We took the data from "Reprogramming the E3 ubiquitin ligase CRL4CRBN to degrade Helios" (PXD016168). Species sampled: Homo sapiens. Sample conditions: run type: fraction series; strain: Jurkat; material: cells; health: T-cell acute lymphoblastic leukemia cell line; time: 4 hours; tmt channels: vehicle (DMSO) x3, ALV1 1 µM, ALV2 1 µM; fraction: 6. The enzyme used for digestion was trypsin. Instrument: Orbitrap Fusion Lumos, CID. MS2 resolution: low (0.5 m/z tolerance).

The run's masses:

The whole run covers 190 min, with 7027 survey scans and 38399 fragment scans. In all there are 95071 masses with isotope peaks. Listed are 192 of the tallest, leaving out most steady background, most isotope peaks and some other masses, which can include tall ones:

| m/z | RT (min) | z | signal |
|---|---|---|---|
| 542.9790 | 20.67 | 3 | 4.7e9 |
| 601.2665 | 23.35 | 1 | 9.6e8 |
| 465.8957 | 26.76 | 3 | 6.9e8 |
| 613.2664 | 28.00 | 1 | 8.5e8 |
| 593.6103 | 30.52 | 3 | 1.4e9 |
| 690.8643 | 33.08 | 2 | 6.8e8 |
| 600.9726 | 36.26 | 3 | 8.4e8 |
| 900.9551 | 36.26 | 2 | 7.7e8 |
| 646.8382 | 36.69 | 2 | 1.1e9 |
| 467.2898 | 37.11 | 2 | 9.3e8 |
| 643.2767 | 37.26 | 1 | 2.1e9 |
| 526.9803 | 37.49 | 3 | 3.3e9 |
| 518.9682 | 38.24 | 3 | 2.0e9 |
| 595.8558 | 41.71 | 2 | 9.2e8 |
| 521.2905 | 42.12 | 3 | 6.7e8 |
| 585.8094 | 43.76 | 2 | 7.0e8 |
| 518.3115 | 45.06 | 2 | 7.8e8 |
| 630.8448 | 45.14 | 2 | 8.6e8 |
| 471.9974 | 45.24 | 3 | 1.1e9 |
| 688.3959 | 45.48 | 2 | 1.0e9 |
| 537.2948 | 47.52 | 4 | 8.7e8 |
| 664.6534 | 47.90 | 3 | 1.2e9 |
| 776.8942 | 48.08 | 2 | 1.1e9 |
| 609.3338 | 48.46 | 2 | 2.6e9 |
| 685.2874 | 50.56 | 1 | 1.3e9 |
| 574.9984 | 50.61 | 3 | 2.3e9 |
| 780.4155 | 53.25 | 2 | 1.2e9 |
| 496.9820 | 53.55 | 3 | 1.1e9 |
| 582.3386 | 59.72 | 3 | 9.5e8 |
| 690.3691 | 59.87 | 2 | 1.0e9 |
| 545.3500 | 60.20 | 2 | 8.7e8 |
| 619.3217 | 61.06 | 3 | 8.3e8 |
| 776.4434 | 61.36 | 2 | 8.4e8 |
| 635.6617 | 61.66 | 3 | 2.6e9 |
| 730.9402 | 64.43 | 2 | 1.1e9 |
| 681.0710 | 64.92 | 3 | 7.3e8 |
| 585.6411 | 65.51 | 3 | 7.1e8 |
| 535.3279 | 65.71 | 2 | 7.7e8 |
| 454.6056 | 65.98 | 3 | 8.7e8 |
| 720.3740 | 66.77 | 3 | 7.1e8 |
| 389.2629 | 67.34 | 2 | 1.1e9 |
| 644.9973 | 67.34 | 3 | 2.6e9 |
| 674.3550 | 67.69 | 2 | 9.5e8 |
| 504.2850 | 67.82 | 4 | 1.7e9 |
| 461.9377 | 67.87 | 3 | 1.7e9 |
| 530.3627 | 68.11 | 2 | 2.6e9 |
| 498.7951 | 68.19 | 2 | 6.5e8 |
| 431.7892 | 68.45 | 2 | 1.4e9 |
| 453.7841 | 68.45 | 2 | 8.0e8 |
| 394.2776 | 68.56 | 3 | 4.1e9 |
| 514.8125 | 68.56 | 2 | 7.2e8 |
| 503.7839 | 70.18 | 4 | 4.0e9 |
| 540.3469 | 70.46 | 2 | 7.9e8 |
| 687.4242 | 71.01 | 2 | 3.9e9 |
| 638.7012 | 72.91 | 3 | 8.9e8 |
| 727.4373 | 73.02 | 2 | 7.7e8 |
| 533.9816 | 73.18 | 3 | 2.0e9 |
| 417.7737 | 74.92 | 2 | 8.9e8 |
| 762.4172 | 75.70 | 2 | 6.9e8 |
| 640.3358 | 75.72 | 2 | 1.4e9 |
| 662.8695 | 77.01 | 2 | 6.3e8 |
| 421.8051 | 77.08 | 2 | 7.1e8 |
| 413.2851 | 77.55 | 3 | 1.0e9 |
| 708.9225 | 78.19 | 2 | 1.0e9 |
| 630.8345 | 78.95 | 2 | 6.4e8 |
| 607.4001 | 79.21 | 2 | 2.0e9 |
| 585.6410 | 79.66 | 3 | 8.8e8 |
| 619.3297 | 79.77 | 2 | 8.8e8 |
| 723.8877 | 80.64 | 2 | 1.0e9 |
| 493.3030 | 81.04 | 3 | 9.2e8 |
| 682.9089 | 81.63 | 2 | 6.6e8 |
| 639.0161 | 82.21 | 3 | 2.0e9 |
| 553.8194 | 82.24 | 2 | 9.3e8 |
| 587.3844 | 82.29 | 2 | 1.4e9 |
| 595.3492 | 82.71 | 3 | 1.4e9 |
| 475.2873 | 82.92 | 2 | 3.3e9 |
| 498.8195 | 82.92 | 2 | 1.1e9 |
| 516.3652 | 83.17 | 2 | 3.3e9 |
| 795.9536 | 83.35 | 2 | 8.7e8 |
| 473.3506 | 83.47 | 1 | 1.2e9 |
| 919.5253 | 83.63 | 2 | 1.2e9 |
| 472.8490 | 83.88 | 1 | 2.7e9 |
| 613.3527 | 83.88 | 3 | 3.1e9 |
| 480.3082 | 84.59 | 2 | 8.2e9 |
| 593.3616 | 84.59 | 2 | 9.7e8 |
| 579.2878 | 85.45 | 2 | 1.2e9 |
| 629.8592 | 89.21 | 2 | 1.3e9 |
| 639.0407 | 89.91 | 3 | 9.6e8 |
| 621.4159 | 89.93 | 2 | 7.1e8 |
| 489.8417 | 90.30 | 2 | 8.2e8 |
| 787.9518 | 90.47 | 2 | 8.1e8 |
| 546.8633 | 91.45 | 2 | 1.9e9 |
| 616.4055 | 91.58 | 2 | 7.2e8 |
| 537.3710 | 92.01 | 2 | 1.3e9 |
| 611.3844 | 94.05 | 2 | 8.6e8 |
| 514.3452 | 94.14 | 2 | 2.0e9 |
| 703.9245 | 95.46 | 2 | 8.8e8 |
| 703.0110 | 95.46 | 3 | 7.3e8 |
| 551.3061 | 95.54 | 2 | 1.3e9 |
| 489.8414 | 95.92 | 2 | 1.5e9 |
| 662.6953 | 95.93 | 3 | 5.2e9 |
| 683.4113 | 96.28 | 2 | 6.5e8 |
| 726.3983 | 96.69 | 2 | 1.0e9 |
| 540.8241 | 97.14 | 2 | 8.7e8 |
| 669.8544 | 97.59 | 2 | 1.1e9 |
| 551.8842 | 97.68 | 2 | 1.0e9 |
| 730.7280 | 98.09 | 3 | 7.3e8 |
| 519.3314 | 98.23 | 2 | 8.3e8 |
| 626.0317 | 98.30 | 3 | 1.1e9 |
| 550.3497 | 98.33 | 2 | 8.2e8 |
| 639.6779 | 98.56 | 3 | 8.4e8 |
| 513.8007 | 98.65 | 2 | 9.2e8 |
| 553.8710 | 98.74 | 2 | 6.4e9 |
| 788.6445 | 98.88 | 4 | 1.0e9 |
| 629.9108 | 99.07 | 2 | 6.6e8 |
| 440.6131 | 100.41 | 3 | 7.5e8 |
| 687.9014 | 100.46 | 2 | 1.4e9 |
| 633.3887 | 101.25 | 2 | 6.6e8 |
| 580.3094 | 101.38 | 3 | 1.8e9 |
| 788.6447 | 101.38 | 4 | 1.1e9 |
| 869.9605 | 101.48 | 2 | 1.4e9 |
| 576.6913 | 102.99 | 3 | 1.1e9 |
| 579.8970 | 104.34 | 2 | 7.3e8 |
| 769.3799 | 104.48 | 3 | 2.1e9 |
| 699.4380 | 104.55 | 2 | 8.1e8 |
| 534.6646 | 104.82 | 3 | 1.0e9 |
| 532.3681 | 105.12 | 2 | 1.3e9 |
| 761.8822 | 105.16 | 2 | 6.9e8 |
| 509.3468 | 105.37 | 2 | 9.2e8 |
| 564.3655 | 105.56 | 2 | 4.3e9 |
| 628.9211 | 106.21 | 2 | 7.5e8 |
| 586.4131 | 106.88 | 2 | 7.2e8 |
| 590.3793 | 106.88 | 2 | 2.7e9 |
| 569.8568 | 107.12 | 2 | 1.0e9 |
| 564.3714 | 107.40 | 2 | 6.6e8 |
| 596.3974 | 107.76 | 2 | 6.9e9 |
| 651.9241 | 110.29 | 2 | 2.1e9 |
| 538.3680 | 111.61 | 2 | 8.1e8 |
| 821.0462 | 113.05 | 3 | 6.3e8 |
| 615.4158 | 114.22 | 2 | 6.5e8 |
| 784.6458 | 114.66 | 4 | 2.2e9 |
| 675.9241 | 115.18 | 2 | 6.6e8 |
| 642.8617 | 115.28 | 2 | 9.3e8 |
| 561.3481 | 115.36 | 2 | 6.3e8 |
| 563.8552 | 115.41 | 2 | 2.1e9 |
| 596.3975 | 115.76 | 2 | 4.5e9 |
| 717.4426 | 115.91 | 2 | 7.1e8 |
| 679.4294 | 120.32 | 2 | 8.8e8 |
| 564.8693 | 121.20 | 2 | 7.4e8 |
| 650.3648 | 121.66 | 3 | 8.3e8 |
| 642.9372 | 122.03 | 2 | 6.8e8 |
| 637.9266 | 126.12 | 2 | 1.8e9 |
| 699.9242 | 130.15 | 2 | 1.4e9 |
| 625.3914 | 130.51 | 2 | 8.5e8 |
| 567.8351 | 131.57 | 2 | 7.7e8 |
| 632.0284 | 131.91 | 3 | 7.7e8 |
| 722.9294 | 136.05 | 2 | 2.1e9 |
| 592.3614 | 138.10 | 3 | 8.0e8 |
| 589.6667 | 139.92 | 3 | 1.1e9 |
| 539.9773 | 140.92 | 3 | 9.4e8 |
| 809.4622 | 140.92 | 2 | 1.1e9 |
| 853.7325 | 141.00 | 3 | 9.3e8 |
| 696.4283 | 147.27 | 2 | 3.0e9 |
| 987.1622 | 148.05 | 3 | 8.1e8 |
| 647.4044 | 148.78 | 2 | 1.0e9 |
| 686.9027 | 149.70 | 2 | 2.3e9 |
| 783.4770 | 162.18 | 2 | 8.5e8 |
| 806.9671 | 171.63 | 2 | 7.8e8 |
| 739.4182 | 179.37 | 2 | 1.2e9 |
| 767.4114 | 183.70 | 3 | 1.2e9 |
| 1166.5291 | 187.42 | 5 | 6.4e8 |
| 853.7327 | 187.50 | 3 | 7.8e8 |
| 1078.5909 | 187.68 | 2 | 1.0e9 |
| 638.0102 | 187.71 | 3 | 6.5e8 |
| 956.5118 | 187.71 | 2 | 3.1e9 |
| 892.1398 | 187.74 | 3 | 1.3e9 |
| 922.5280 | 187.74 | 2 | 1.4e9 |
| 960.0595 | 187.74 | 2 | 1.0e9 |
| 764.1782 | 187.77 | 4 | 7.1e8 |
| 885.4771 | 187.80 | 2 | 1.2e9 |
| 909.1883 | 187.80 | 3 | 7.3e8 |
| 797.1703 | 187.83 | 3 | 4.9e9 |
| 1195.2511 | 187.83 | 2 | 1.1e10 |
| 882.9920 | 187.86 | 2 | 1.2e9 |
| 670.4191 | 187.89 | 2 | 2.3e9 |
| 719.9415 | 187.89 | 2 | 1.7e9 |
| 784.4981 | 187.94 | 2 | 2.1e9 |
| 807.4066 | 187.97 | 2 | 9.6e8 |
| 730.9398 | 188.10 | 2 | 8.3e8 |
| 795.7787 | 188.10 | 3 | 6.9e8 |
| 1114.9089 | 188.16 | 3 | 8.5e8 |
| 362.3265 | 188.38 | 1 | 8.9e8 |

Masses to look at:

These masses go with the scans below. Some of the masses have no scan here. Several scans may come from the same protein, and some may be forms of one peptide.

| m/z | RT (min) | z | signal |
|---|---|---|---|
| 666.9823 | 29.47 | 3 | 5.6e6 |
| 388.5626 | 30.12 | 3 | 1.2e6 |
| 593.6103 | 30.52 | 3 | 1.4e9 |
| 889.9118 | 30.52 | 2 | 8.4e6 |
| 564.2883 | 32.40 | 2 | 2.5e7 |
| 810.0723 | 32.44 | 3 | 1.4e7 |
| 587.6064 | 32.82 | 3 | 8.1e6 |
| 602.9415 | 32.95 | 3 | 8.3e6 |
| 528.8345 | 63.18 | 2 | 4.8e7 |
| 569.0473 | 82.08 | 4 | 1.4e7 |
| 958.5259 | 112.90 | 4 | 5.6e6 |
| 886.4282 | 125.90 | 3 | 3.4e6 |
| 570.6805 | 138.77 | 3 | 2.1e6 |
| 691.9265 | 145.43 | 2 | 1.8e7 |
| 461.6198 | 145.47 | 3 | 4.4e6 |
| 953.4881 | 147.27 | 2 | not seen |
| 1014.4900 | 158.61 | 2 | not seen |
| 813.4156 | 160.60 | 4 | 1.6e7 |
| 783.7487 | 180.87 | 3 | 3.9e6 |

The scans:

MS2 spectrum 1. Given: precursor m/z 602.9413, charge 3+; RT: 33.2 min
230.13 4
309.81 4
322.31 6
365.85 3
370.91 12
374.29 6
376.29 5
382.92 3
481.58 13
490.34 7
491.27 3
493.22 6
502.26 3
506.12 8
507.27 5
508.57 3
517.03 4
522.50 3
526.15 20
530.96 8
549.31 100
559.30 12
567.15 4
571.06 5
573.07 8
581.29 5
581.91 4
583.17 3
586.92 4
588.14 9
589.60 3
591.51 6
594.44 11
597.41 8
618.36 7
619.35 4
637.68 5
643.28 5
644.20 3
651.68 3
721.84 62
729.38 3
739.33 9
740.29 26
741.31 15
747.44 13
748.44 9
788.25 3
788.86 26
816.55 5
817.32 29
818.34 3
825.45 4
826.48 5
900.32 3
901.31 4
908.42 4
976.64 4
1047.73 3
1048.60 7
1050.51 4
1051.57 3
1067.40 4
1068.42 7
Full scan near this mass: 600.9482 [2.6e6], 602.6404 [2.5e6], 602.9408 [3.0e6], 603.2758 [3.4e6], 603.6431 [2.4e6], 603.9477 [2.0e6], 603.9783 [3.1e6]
Assignments: 506.12 [y4], 643.28 [y5], 740.29 [y6], 370.91 [y6 2+], 900.32 [y7], 490.34 [b2], 618.36 [b3], 747.44 [b4], 1067.40 [b6], 817.32 [b11 2+], 729.38 [b4-H2O], 644.20 [y5 13C], 741.31 [y6 13C]
Leading candidate: (tmt)-LFQEC(cam)C(cam)PHS(fo)TDR
Match confidence: tentative
Other contenders: (tmt)-LFQEC(cam)C(cam)PHST(fo)DR, speculative
The site of the modification is ambiguous.
Protein: Heterogeneous nuclear ribonucleoprotein K (HNRNPK, P61978)

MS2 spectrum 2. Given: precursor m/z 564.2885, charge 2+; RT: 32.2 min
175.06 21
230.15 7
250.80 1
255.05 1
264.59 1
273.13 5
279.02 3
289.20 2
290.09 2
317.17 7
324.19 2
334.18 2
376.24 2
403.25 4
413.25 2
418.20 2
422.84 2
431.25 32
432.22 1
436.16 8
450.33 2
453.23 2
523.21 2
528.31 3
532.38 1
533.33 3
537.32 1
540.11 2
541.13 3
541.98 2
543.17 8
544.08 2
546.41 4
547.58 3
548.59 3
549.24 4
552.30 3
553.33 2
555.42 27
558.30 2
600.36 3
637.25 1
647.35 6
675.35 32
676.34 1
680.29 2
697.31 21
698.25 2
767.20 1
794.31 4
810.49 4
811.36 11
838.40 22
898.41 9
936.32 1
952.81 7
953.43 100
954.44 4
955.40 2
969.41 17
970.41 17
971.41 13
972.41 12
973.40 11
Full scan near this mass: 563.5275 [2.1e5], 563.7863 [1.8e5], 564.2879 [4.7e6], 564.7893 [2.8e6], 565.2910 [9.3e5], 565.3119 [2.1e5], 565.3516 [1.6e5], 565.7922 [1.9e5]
Assignments: 175.06 [y1], 453.23 [y3], 600.36 [y4], 697.31 [y5], 811.36 [y6], 317.17 [b1], 431.25 [b2], 528.31 [b3], 675.35 [b4], 838.40 [b5], 953.43 [b6], 273.13 [y2-NH3], 436.16 [y3-NH3], 680.29 [y5-NH3], 794.31 [y6-NH3], 413.25 [b2-H2O], 403.25 [a2], 647.35 [a4], 810.49 [a5], 555.42 [parent-H2O 2+], 432.22 [b2 13C], 676.34 [b4 13C], 698.25 [y5 13C], 954.44 [b6 13C]
Leading candidate: (tmt)-SNPFYDR
Match confidence: firm
Protein: Mediator of RNA polymerase II transcription subunit 6 (MED6, O75586)

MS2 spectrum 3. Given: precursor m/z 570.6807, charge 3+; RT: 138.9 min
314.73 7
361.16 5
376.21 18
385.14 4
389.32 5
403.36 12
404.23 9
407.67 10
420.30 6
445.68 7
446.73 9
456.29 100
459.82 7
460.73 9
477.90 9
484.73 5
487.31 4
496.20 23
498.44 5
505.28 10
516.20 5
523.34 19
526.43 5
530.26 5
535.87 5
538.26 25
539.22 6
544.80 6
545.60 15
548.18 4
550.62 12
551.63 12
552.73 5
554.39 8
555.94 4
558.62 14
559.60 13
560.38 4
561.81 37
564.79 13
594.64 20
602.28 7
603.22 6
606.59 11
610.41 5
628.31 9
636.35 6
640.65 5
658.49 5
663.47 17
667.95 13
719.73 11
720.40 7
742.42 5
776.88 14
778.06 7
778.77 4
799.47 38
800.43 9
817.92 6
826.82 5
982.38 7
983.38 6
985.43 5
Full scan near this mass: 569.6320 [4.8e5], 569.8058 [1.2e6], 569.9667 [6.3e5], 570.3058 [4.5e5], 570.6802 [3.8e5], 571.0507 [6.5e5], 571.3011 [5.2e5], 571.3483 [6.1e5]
Assignments: 385.14 [y3], 498.44 [y4], 742.42 [y6], 799.47 [y7], 606.59 [y11 2+], 456.29 [b6 2+], 663.47 [b10 2+], 628.31 [y5-NH3], 564.79 [parent-H2O 3+], 800.43 [y7 13C]
Leading candidate: (tmt)-LRPLSDGPFLLPR
Match confidence: good
Protein: Polyribonucleotide nucleotidyltransferase 1, mitochondrial (PNPT1, Q8TCS8)

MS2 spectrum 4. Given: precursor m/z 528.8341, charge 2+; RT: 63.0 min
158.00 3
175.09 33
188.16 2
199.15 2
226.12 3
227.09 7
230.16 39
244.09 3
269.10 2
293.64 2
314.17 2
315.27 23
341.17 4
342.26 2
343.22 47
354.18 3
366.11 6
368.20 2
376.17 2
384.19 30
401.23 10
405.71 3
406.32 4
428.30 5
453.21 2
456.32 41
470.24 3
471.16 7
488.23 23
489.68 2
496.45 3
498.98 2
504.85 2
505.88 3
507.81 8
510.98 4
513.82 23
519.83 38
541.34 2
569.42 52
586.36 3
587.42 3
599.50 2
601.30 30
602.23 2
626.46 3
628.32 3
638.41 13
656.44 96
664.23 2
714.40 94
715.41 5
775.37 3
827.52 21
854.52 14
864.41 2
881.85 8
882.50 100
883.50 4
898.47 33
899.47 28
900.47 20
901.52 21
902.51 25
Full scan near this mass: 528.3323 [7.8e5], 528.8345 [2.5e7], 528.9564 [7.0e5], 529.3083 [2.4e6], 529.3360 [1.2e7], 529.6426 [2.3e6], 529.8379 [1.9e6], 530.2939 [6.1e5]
Assignments: 175.09 [y1], 401.23 [y3], 488.23 [y4], 601.30 [y5], 714.40 [y6], 343.22 [b1], 456.32 [b2], 569.42 [b3], 656.44 [b4], 882.50 [b6], 158.00 [y1-NH3], 384.19 [y3-NH3], 470.24 [y4-H2O], 471.16 [y4-NH3], 638.41 [b4-H2O], 315.27 [a1], 428.30 [a2], 541.34 [a3], 854.52 [a6], 519.83 [parent-H2O 2+], 602.23 [y5 13C], 715.41 [y6 13C], 883.50 [b6 13C]
Leading candidate: (tmt)-ILLSPER
Match confidence: firm
Protein: DNA-directed RNA polymerase II subunit RPB1 (POLR2A, P24928)

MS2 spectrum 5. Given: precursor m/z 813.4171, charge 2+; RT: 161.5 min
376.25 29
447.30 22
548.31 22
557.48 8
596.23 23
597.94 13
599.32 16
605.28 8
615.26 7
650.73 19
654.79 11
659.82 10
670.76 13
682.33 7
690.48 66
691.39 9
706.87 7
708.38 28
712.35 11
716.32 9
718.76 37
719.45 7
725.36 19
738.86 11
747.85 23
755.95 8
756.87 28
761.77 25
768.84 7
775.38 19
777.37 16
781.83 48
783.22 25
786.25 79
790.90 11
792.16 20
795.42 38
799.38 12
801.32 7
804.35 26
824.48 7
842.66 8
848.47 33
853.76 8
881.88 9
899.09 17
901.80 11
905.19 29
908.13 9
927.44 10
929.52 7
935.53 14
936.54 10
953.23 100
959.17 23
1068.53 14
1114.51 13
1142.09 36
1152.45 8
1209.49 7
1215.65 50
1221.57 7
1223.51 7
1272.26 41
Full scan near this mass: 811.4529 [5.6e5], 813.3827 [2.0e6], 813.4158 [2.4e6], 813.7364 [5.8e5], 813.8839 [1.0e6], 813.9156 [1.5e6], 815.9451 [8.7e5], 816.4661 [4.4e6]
Assignments: -
Leading candidate: not identified

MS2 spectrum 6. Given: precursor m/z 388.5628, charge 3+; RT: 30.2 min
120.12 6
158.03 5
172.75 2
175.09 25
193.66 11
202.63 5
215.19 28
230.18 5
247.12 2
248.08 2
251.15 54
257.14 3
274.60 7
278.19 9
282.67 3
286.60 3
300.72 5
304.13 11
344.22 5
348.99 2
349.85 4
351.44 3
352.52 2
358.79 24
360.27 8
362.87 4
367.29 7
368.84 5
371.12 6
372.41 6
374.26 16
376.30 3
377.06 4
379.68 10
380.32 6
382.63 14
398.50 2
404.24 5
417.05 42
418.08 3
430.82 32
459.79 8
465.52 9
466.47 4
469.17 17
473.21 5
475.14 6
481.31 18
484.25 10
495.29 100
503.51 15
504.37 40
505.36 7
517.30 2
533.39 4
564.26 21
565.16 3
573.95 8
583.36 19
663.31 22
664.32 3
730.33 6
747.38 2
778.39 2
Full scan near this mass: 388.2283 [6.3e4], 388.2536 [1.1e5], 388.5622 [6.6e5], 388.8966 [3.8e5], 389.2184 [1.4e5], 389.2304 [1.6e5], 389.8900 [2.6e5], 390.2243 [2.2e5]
Assignments: 175.09 [y1], 304.13 [y2], 417.05 [y3], 564.26 [y4], 282.67 [y4 2+], 663.31 [y5], 778.39 [y6], 193.66 [b1 2+], 251.15 [b2 2+], 747.38 [b4], 374.26 [b4 2+], 430.82 [b5 2+], 495.29 [b6 2+], 158.03 [y1-NH3], 484.25 [b2-NH3], 583.36 [b3-NH3], 473.21 [a2], 382.63 [parent-H2O 3+], 120.12 [immonium F], 418.08 [y3 13C], 565.16 [y4 13C], 664.32 [y5 13C]
Leading candidate: (tmt)-RDVFLER
Match confidence: firm
Protein: DNA-directed RNA polymerase II subunit RPB1 (POLR2A, P24928)

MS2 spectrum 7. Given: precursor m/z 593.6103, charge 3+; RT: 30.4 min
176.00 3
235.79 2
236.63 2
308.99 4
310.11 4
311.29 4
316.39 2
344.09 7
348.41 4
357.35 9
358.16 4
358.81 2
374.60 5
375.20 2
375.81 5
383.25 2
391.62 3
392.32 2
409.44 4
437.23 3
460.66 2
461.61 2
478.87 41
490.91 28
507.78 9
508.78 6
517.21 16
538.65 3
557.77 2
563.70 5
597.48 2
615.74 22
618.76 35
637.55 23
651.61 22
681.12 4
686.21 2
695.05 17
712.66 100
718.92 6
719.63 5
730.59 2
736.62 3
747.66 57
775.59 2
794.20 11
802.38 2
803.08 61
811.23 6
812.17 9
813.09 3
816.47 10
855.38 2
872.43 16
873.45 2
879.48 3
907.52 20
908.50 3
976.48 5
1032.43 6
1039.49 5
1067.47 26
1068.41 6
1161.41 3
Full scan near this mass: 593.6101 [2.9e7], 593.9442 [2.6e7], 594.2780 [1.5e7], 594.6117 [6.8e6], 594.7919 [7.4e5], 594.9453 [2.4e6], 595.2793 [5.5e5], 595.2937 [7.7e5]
Assignments: 712.66 [y6], 872.43 [y7], 1032.43 [y8], 718.92 [y11 2+], 618.76 [b3], 747.66 [b4], 907.52 [b5], 1067.47 [b6], 651.61 [b8 2+], 695.05 [b9 2+], 803.08 [b11 2+], 597.48 [y5-H2O], 507.78 [y8-H2O 2+], 730.59 [b4-NH3], 794.20 [b11-H2O 2+], 873.45 [y7 13C], 908.50 [b5 13C], 1068.41 [b6 13C]
Leading candidate: (tmt)-LFQEC(cam)C(cam)PHSTDR
Match confidence: firm
Protein: Heterogeneous nuclear ribonucleoprotein K (HNRNPK, P61978)

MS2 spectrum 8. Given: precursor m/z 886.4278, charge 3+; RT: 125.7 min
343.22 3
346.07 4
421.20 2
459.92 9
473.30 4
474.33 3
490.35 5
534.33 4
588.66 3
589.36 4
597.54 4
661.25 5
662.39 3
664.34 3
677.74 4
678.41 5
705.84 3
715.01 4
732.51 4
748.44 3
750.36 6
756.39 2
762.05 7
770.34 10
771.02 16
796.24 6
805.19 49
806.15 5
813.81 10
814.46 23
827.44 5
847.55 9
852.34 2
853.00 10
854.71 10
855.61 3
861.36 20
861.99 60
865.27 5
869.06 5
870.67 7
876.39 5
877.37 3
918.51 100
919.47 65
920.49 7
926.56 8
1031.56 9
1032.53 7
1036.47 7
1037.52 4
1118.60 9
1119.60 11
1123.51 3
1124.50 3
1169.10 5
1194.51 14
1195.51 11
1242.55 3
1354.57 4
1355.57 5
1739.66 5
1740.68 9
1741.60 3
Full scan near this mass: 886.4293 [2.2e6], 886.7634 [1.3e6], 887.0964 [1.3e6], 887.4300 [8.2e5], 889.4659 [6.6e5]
Assignments: 421.20 [y3], 534.33 [y4], 750.36 [y6], 918.51 [y8], 459.92 [y8 2+], 1031.56 [y9], 1118.60 [y10], 732.51 [y13 2+], 343.22 [b1], 490.35 [b2], 661.25 [b4], 748.44 [b5], 876.39 [b7], 1036.47 [b8], 1123.51 [b9], 1194.51 [b10], 1354.57 [b11], 677.74 [b11 2+], 770.34 [b13 2+], 813.81 [b14 2+], 1739.66 [b15], 861.36 [b15-H2O 2+], 877.37 [b7 13C], 919.47 [y8 13C], 1032.53 [y9 13C], 1037.52 [b8 13C], 1124.50 [b9 13C], 1195.51 [b10 13C], 1355.57 [b11 13C]
Leading candidate: (tmt)-LFGNSGAC(cam)SAC(cam)GQSIPASELVM(ox)R
Match confidence: firm
Protein: LIM domain transcription factor LMO4 (LMO4, P61968)

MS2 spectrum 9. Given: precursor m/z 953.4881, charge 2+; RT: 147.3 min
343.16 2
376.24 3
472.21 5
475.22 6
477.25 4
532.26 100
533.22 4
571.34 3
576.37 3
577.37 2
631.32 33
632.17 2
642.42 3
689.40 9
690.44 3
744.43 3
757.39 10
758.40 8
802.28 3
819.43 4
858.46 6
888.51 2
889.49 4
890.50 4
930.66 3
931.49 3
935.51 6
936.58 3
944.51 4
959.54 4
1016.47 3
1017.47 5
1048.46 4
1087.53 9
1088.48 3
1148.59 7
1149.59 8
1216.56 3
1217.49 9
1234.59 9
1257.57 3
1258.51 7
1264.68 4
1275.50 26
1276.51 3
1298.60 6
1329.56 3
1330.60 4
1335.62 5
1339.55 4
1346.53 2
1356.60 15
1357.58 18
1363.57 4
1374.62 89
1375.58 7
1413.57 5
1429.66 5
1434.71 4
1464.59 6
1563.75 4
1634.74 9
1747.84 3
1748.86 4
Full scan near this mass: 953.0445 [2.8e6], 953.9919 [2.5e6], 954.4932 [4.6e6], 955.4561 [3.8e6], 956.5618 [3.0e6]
Assignments: 376.24 [y1], 689.40 [y4], 1149.59 [y8], 1264.68 [y9], 642.42 [b4], 757.39 [b5], 959.54 [b7], 1217.49 [b9], 931.49 [a7], 944.51 [parent-H2O 2+], 690.44 [y4 13C]
Leading candidate: (tmt)-ALDIDSDEESEPK(tmt)
Match confidence: tentative
Other contenders: (tmt)-LC(cam)ENGNMNNVVTRR, speculative
More than one peptide fits the precursor and some of the fragments.
Protein: Rho guanine nucleotide exchange factor 26 (ARHGEF26, Q96DR7), if the peptide is right

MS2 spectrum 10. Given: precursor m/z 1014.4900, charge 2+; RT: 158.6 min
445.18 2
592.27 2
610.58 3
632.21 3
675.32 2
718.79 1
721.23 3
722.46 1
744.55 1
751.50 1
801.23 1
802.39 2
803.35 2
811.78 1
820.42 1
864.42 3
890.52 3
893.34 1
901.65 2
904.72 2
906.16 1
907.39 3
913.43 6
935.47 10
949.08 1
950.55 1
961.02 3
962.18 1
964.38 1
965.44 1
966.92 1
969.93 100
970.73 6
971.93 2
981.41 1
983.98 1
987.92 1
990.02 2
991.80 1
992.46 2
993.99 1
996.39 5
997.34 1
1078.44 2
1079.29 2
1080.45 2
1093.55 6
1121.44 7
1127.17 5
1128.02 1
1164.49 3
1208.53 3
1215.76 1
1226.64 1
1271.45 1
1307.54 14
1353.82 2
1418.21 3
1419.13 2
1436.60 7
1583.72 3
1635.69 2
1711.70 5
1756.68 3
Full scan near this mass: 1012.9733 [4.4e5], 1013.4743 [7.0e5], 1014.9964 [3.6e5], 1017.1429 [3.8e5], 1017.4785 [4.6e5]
Assignments: 592.27 [y5], 721.23 [y6], 1164.49 [y11], 864.42 [b6], 935.47 [b7], 992.46 [b8], 1121.44 [b9], 1208.53 [b10], 1307.54 [b11], 1436.60 [b12], 1583.72 [b13], 1711.70 [b14], 969.93 [b16 2+]
Leading candidate: (tmt)-YGEDGLAGESVEFQNLA
Match confidence: firm
Protein: DNA-directed RNA polymerase II subunit RPB1 (POLR2A, P24928)

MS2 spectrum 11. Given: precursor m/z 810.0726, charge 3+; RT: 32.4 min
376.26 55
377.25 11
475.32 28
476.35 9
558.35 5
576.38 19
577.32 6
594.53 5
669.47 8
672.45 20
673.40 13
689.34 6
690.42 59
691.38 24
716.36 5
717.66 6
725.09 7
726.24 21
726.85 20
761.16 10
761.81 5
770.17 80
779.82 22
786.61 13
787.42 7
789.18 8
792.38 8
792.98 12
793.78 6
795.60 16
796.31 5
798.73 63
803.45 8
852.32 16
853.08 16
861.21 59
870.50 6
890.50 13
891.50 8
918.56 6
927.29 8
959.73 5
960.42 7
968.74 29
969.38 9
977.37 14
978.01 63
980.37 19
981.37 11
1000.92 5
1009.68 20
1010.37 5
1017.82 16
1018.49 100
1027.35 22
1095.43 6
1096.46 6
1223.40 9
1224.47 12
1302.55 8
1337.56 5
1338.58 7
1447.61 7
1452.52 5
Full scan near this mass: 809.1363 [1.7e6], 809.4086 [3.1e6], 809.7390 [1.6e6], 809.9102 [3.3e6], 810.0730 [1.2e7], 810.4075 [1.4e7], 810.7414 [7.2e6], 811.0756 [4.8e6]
Assignments: 376.26 [y1], 475.32 [y2], 576.38 [y3], 690.42 [y4], 803.45 [y5], 890.50 [y6], 725.09 [y11 2+], 789.18 [y12 2+], 870.50 [y13 2+], 689.34 [b4], 852.32 [b5], 980.37 [b6], 1095.43 [b7], 1223.40 [b8], 1337.56 [b9], 669.47 [b9 2+], 726.24 [b10 2+], 770.17 [b11 2+], 977.37 [b15 2+], 1027.35 [b16 2+], 558.35 [y3-H2O], 377.25 [y1 13C], 476.35 [y2 13C], 577.32 [y3 13C], 691.38 [y4 13C], 891.50 [y6 13C], 981.37 [b6 13C], 1096.46 [b7 13C]
Leading candidate: (tmt)-SEENYQDQNNSSINTVK(tmt)
Match confidence: firm
Protein: CASP8-associated protein 2 (CASP8AP2, Q9UKL3)

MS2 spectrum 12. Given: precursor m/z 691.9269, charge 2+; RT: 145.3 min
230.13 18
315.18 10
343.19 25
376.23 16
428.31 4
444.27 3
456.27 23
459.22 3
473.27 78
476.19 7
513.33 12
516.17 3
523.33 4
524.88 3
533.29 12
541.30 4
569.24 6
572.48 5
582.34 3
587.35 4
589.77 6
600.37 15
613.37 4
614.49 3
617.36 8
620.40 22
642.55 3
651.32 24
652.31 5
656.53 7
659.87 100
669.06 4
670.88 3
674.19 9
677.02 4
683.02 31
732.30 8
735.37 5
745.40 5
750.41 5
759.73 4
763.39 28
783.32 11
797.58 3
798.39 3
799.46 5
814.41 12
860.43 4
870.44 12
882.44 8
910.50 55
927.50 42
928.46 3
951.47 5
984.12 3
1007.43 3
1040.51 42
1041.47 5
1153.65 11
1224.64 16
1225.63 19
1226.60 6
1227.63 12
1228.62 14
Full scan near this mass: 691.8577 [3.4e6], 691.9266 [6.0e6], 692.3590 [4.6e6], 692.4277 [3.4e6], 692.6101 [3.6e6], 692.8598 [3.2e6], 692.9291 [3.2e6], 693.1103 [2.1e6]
Assignments: 376.23 [y1], 473.27 [y2], 620.40 [y3], 783.32 [y4], 870.44 [y5], 927.50 [y6], 1040.51 [y7], 343.19 [b1], 456.27 [b2], 513.33 [b3], 600.37 [b4], 763.39 [b5], 910.50 [b6], 1007.43 [b7], 582.34 [b4-H2O], 745.40 [b5-H2O], 315.18 [a1], 428.31 [a2], 735.37 [a5], 882.44 [a6], 683.02 [parent-H2O 2+], 928.46 [y6 13C], 1041.47 [y7 13C]
Leading candidate: (tmt)-LLGSYFPK(tmt)
Match confidence: firm
Protein: Proteasome activator complex subunit 1 (PSME1, Q06323)

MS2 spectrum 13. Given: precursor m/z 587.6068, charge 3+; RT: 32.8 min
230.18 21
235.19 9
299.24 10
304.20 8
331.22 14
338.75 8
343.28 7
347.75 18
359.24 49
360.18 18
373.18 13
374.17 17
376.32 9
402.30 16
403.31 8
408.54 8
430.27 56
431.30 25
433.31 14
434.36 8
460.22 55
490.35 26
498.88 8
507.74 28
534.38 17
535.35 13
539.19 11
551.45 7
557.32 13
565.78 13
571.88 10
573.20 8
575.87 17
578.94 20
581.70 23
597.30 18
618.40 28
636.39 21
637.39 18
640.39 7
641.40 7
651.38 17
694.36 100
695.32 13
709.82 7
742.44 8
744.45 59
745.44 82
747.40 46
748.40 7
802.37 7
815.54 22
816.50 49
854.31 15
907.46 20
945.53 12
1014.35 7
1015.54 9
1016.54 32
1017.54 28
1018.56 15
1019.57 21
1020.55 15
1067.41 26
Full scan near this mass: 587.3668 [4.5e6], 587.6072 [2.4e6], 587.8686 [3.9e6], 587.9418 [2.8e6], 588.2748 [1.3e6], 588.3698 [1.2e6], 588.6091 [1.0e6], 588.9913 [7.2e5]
Compared with scan 7, this peptide measures about 18.01 Da lighter. The peaks in common include that scan's b3, b4, b5, b6 and b8 2+. Shifted by that mass, divided by the ion's charge: that scan's y6 to 694.36, y7 to 854.31, y8 to 1014.35, y11 2+ to 709.82.
Assignments: 373.18 [y3], 460.22 [y4], 597.30 [y5], 299.24 [y5 2+], 694.36 [y6], 347.75 [y6 2+], 854.31 [y7], 1014.35 [y8], 507.74 [y8 2+], 636.39 [y10 2+], 709.82 [y11 2+], 343.28 [b1], 490.35 [b2], 618.40 [b3], 747.40 [b4], 907.46 [b5], 1067.41 [b6], 534.38 [b6 2+], 651.38 [b8 2+], 745.44 [b10 2+], 498.88 [y8-H2O 2+], 581.70 [parent-H2O 3+], 695.32 [y6 13C], 748.40 [b4 13C]
Leading candidate: (tmt)-LFQEC(cam)C(cam)PHSTD(-h2o)R
Match confidence: fair
Other contenders: (tmt)-LFQEC(cam)C(cam)PHST(-h2o)DR, speculative
The site of the modification is ambiguous.
Protein: Heterogeneous nuclear ribonucleoprotein K (HNRNPK, P61978)

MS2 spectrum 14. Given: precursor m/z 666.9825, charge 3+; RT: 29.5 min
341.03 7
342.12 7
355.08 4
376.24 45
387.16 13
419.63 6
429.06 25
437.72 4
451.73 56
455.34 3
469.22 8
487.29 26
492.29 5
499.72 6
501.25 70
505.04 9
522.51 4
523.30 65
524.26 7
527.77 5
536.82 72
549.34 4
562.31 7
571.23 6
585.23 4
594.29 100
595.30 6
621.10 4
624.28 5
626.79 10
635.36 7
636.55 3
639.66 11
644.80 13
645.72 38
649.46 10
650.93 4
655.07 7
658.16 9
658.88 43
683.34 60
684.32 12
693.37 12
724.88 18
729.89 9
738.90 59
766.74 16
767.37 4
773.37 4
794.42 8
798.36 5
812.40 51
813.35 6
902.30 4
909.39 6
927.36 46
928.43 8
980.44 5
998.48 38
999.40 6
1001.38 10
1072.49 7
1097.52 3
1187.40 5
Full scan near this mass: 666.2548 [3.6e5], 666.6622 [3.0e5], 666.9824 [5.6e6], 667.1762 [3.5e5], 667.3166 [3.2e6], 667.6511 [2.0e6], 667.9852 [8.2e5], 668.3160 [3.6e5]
Assignments: 376.24 [y1], 523.30 [y2], 683.34 [y3], 342.12 [y3 2+], 812.40 [y4], 927.36 [y5], 998.48 [y6], 499.72 [y6 2+], 1097.52 [y7], 549.34 [y7 2+], 571.23 [b3], 658.16 [b4], 773.37 [b5], 387.16 [b5 2+], 902.30 [b6], 451.73 [b6 2+], 1001.38 [b7], 501.25 [b7 2+], 1072.49 [b8], 536.82 [b8 2+], 1187.40 [b9], 594.29 [b9 2+], 658.88 [b10 2+], 738.90 [b11 2+], 794.42 [y4-H2O], 909.39 [y5-H2O], 980.44 [y6-H2O], 585.23 [b9-H2O 2+], 729.89 [b11-H2O 2+], 524.26 [y2 13C], 684.32 [y3 13C], 813.35 [y4 13C], 928.43 [y5 13C], 999.40 [y6 13C]
Leading candidate: (tmt)-M(ox)GHSDEVADEC(cam)FK(tmt)
Match confidence: firm
Protein: CASP8-associated protein 2 (CASP8AP2, Q9UKL3)

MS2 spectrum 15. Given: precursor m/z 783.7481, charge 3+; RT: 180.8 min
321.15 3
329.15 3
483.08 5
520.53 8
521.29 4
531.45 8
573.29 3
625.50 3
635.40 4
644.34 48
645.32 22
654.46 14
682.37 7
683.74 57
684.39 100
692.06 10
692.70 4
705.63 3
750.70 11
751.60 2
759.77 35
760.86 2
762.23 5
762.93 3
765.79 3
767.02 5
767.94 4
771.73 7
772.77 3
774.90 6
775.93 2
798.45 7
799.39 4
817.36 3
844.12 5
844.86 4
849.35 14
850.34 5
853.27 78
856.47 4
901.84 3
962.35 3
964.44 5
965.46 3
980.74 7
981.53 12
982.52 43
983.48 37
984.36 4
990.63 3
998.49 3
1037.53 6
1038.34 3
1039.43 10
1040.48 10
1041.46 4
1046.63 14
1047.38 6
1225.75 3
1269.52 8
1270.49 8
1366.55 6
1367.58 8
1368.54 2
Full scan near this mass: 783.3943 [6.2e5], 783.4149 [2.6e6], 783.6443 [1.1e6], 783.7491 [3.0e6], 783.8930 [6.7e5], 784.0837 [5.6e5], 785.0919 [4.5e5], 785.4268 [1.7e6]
Assignments: 849.35 [y7], 962.35 [y8], 1269.52 [y11], 635.40 [y11 2+], 683.74 [y12 2+], 853.27 [y16 2+], 329.15 [b1], 573.29 [b3], 644.34 [b4], 798.45 [b6], 982.52 [b8], 750.70 [b13 2+], 645.32 [b4 13C], 799.39 [b6 13C], 850.34 [y7 13C]
Leading candidate: (tmt)-VPFAPGPSPPPLLGNMDQER as its M+1 isotope
Match confidence: good
Protein: GRB10-interacting GYF protein 1 (GIGYF1, O75420)

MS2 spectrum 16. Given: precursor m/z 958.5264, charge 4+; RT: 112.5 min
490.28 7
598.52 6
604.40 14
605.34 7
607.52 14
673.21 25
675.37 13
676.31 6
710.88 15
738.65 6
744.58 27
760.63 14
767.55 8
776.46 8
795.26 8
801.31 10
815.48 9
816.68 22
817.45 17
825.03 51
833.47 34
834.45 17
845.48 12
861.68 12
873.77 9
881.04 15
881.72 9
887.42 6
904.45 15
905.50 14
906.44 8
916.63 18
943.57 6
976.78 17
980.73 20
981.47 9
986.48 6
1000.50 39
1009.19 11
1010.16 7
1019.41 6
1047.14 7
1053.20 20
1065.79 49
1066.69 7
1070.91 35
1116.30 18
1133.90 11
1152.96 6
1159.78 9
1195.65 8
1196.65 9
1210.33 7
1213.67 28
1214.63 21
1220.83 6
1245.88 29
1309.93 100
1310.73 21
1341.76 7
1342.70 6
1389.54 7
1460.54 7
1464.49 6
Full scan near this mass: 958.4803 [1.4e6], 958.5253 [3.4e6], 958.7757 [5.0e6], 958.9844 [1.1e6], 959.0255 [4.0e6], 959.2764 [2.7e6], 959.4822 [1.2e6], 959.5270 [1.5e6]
Assignments: 490.28 [y3], 604.40 [y4], 675.37 [y5], 776.46 [y6], 833.47 [y7], 904.45 [y8], 1213.67 [y11], 607.52 [y11 2+], 1341.76 [y12], 1000.50 [y19 2+], 1220.83 [y23 2+], 760.63 [b14 2+], 881.04 [b16 2+], 980.73 [b18 2+], 1009.19 [b19 2+], 1065.79 [b20 2+], 1116.30 [b21 2+], 1159.78 [b22 2+], 1210.33 [b23 2+], 1245.88 [b24 2+], 1309.93 [b25 2+], 1464.49 [b28 2+], 815.48 [y7-H2O], 887.42 [y8-NH3], 986.48 [y9-NH3], 1195.65 [y11-H2O], 1196.65 [y11-NH3], 916.63 [b17 2+ or y26 3+], 605.34 [y4 13C], 676.31 [y5 13C], 834.45 [y7 13C], 1214.63 [y11 13C], 1342.70 [y12 13C]
Leading candidate: (tmt)-APPSSSVTGAHVAQIQAQGITSTAQPLVAGTANGGK(tmt)
Match confidence: firm
Protein: Chromodomain-helicase-DNA-binding protein 8 (CHD8, Q9HCK8)

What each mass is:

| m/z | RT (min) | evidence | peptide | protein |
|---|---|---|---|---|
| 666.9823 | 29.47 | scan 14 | (tmt)-M(ox)GHSDEVADEC(cam)FK(tmt) | CASP8AP2 |
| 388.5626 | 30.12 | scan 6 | (tmt)-RDVFLER | POLR2A |
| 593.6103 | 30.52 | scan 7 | (tmt)-LFQEC(cam)C(cam)PHSTDR | HNRNPK |
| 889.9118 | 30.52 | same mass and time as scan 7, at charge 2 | (tmt)-LFQEC(cam)C(cam)PHSTDR | HNRNPK |
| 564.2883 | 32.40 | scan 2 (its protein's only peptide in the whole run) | (tmt)-SNPFYDR | MED6 (rests on one peptide) |
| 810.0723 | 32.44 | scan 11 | (tmt)-SEENYQDQNNSSINTVK(tmt) | CASP8AP2 |
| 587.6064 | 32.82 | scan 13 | (tmt)-LFQEC(cam)C(cam)PHSTD(-h2o)R (site uncertain) | HNRNPK |
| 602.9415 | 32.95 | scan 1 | (tmt)-LFQEC(cam)C(cam)PHS(fo)TDR (site uncertain) | HNRNPK |
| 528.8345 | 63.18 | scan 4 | (tmt)-ILLSPER | POLR2A |
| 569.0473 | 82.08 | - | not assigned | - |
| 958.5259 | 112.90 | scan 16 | (tmt)-APPSSSVTGAHVAQIQAQGITSTAQPLVAGTANGGK(tmt) | CHD8 |
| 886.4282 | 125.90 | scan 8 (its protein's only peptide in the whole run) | (tmt)-LFGNSGAC(cam)SAC(cam)GQSIPASELVM(ox)R | LMO4 (rests on one peptide) |
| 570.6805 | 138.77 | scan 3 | (tmt)-LRPLSDGPFLLPR | PNPT1 |
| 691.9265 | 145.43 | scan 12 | (tmt)-LLGSYFPK(tmt) | PSME1 |
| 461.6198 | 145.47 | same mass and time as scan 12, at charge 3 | (tmt)-LLGSYFPK(tmt) | PSME1 |
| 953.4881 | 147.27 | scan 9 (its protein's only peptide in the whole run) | (tmt)-ALDIDSDEESEPK(tmt) (uncertain) | ARHGEF26, if the peptide is right (rests on one peptide) |
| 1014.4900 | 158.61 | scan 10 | (tmt)-YGEDGLAGESVEFQNLA | POLR2A |
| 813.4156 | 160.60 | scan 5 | not assigned | - |
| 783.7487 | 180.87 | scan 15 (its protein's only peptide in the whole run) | (tmt)-VPFAPGPSPPPLLGNMDQER as its M+1 isotope | GIGYF1 (rests on one peptide) |

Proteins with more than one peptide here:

- Scans 4, 6 and 10: 3 peptides of DNA-directed RNA polymerase II subunit RPB1 (POLR2A, P24928). These scans cover residues 214-220, 551-557 and 891-907 of its 1970 residues.
- Scans 11 and 14: 2 peptides of CASP8-associated protein 2 (CASP8AP2, Q9UKL3). These scans cover residues 1214-1230 and 1637-1649 of its 1982 residues.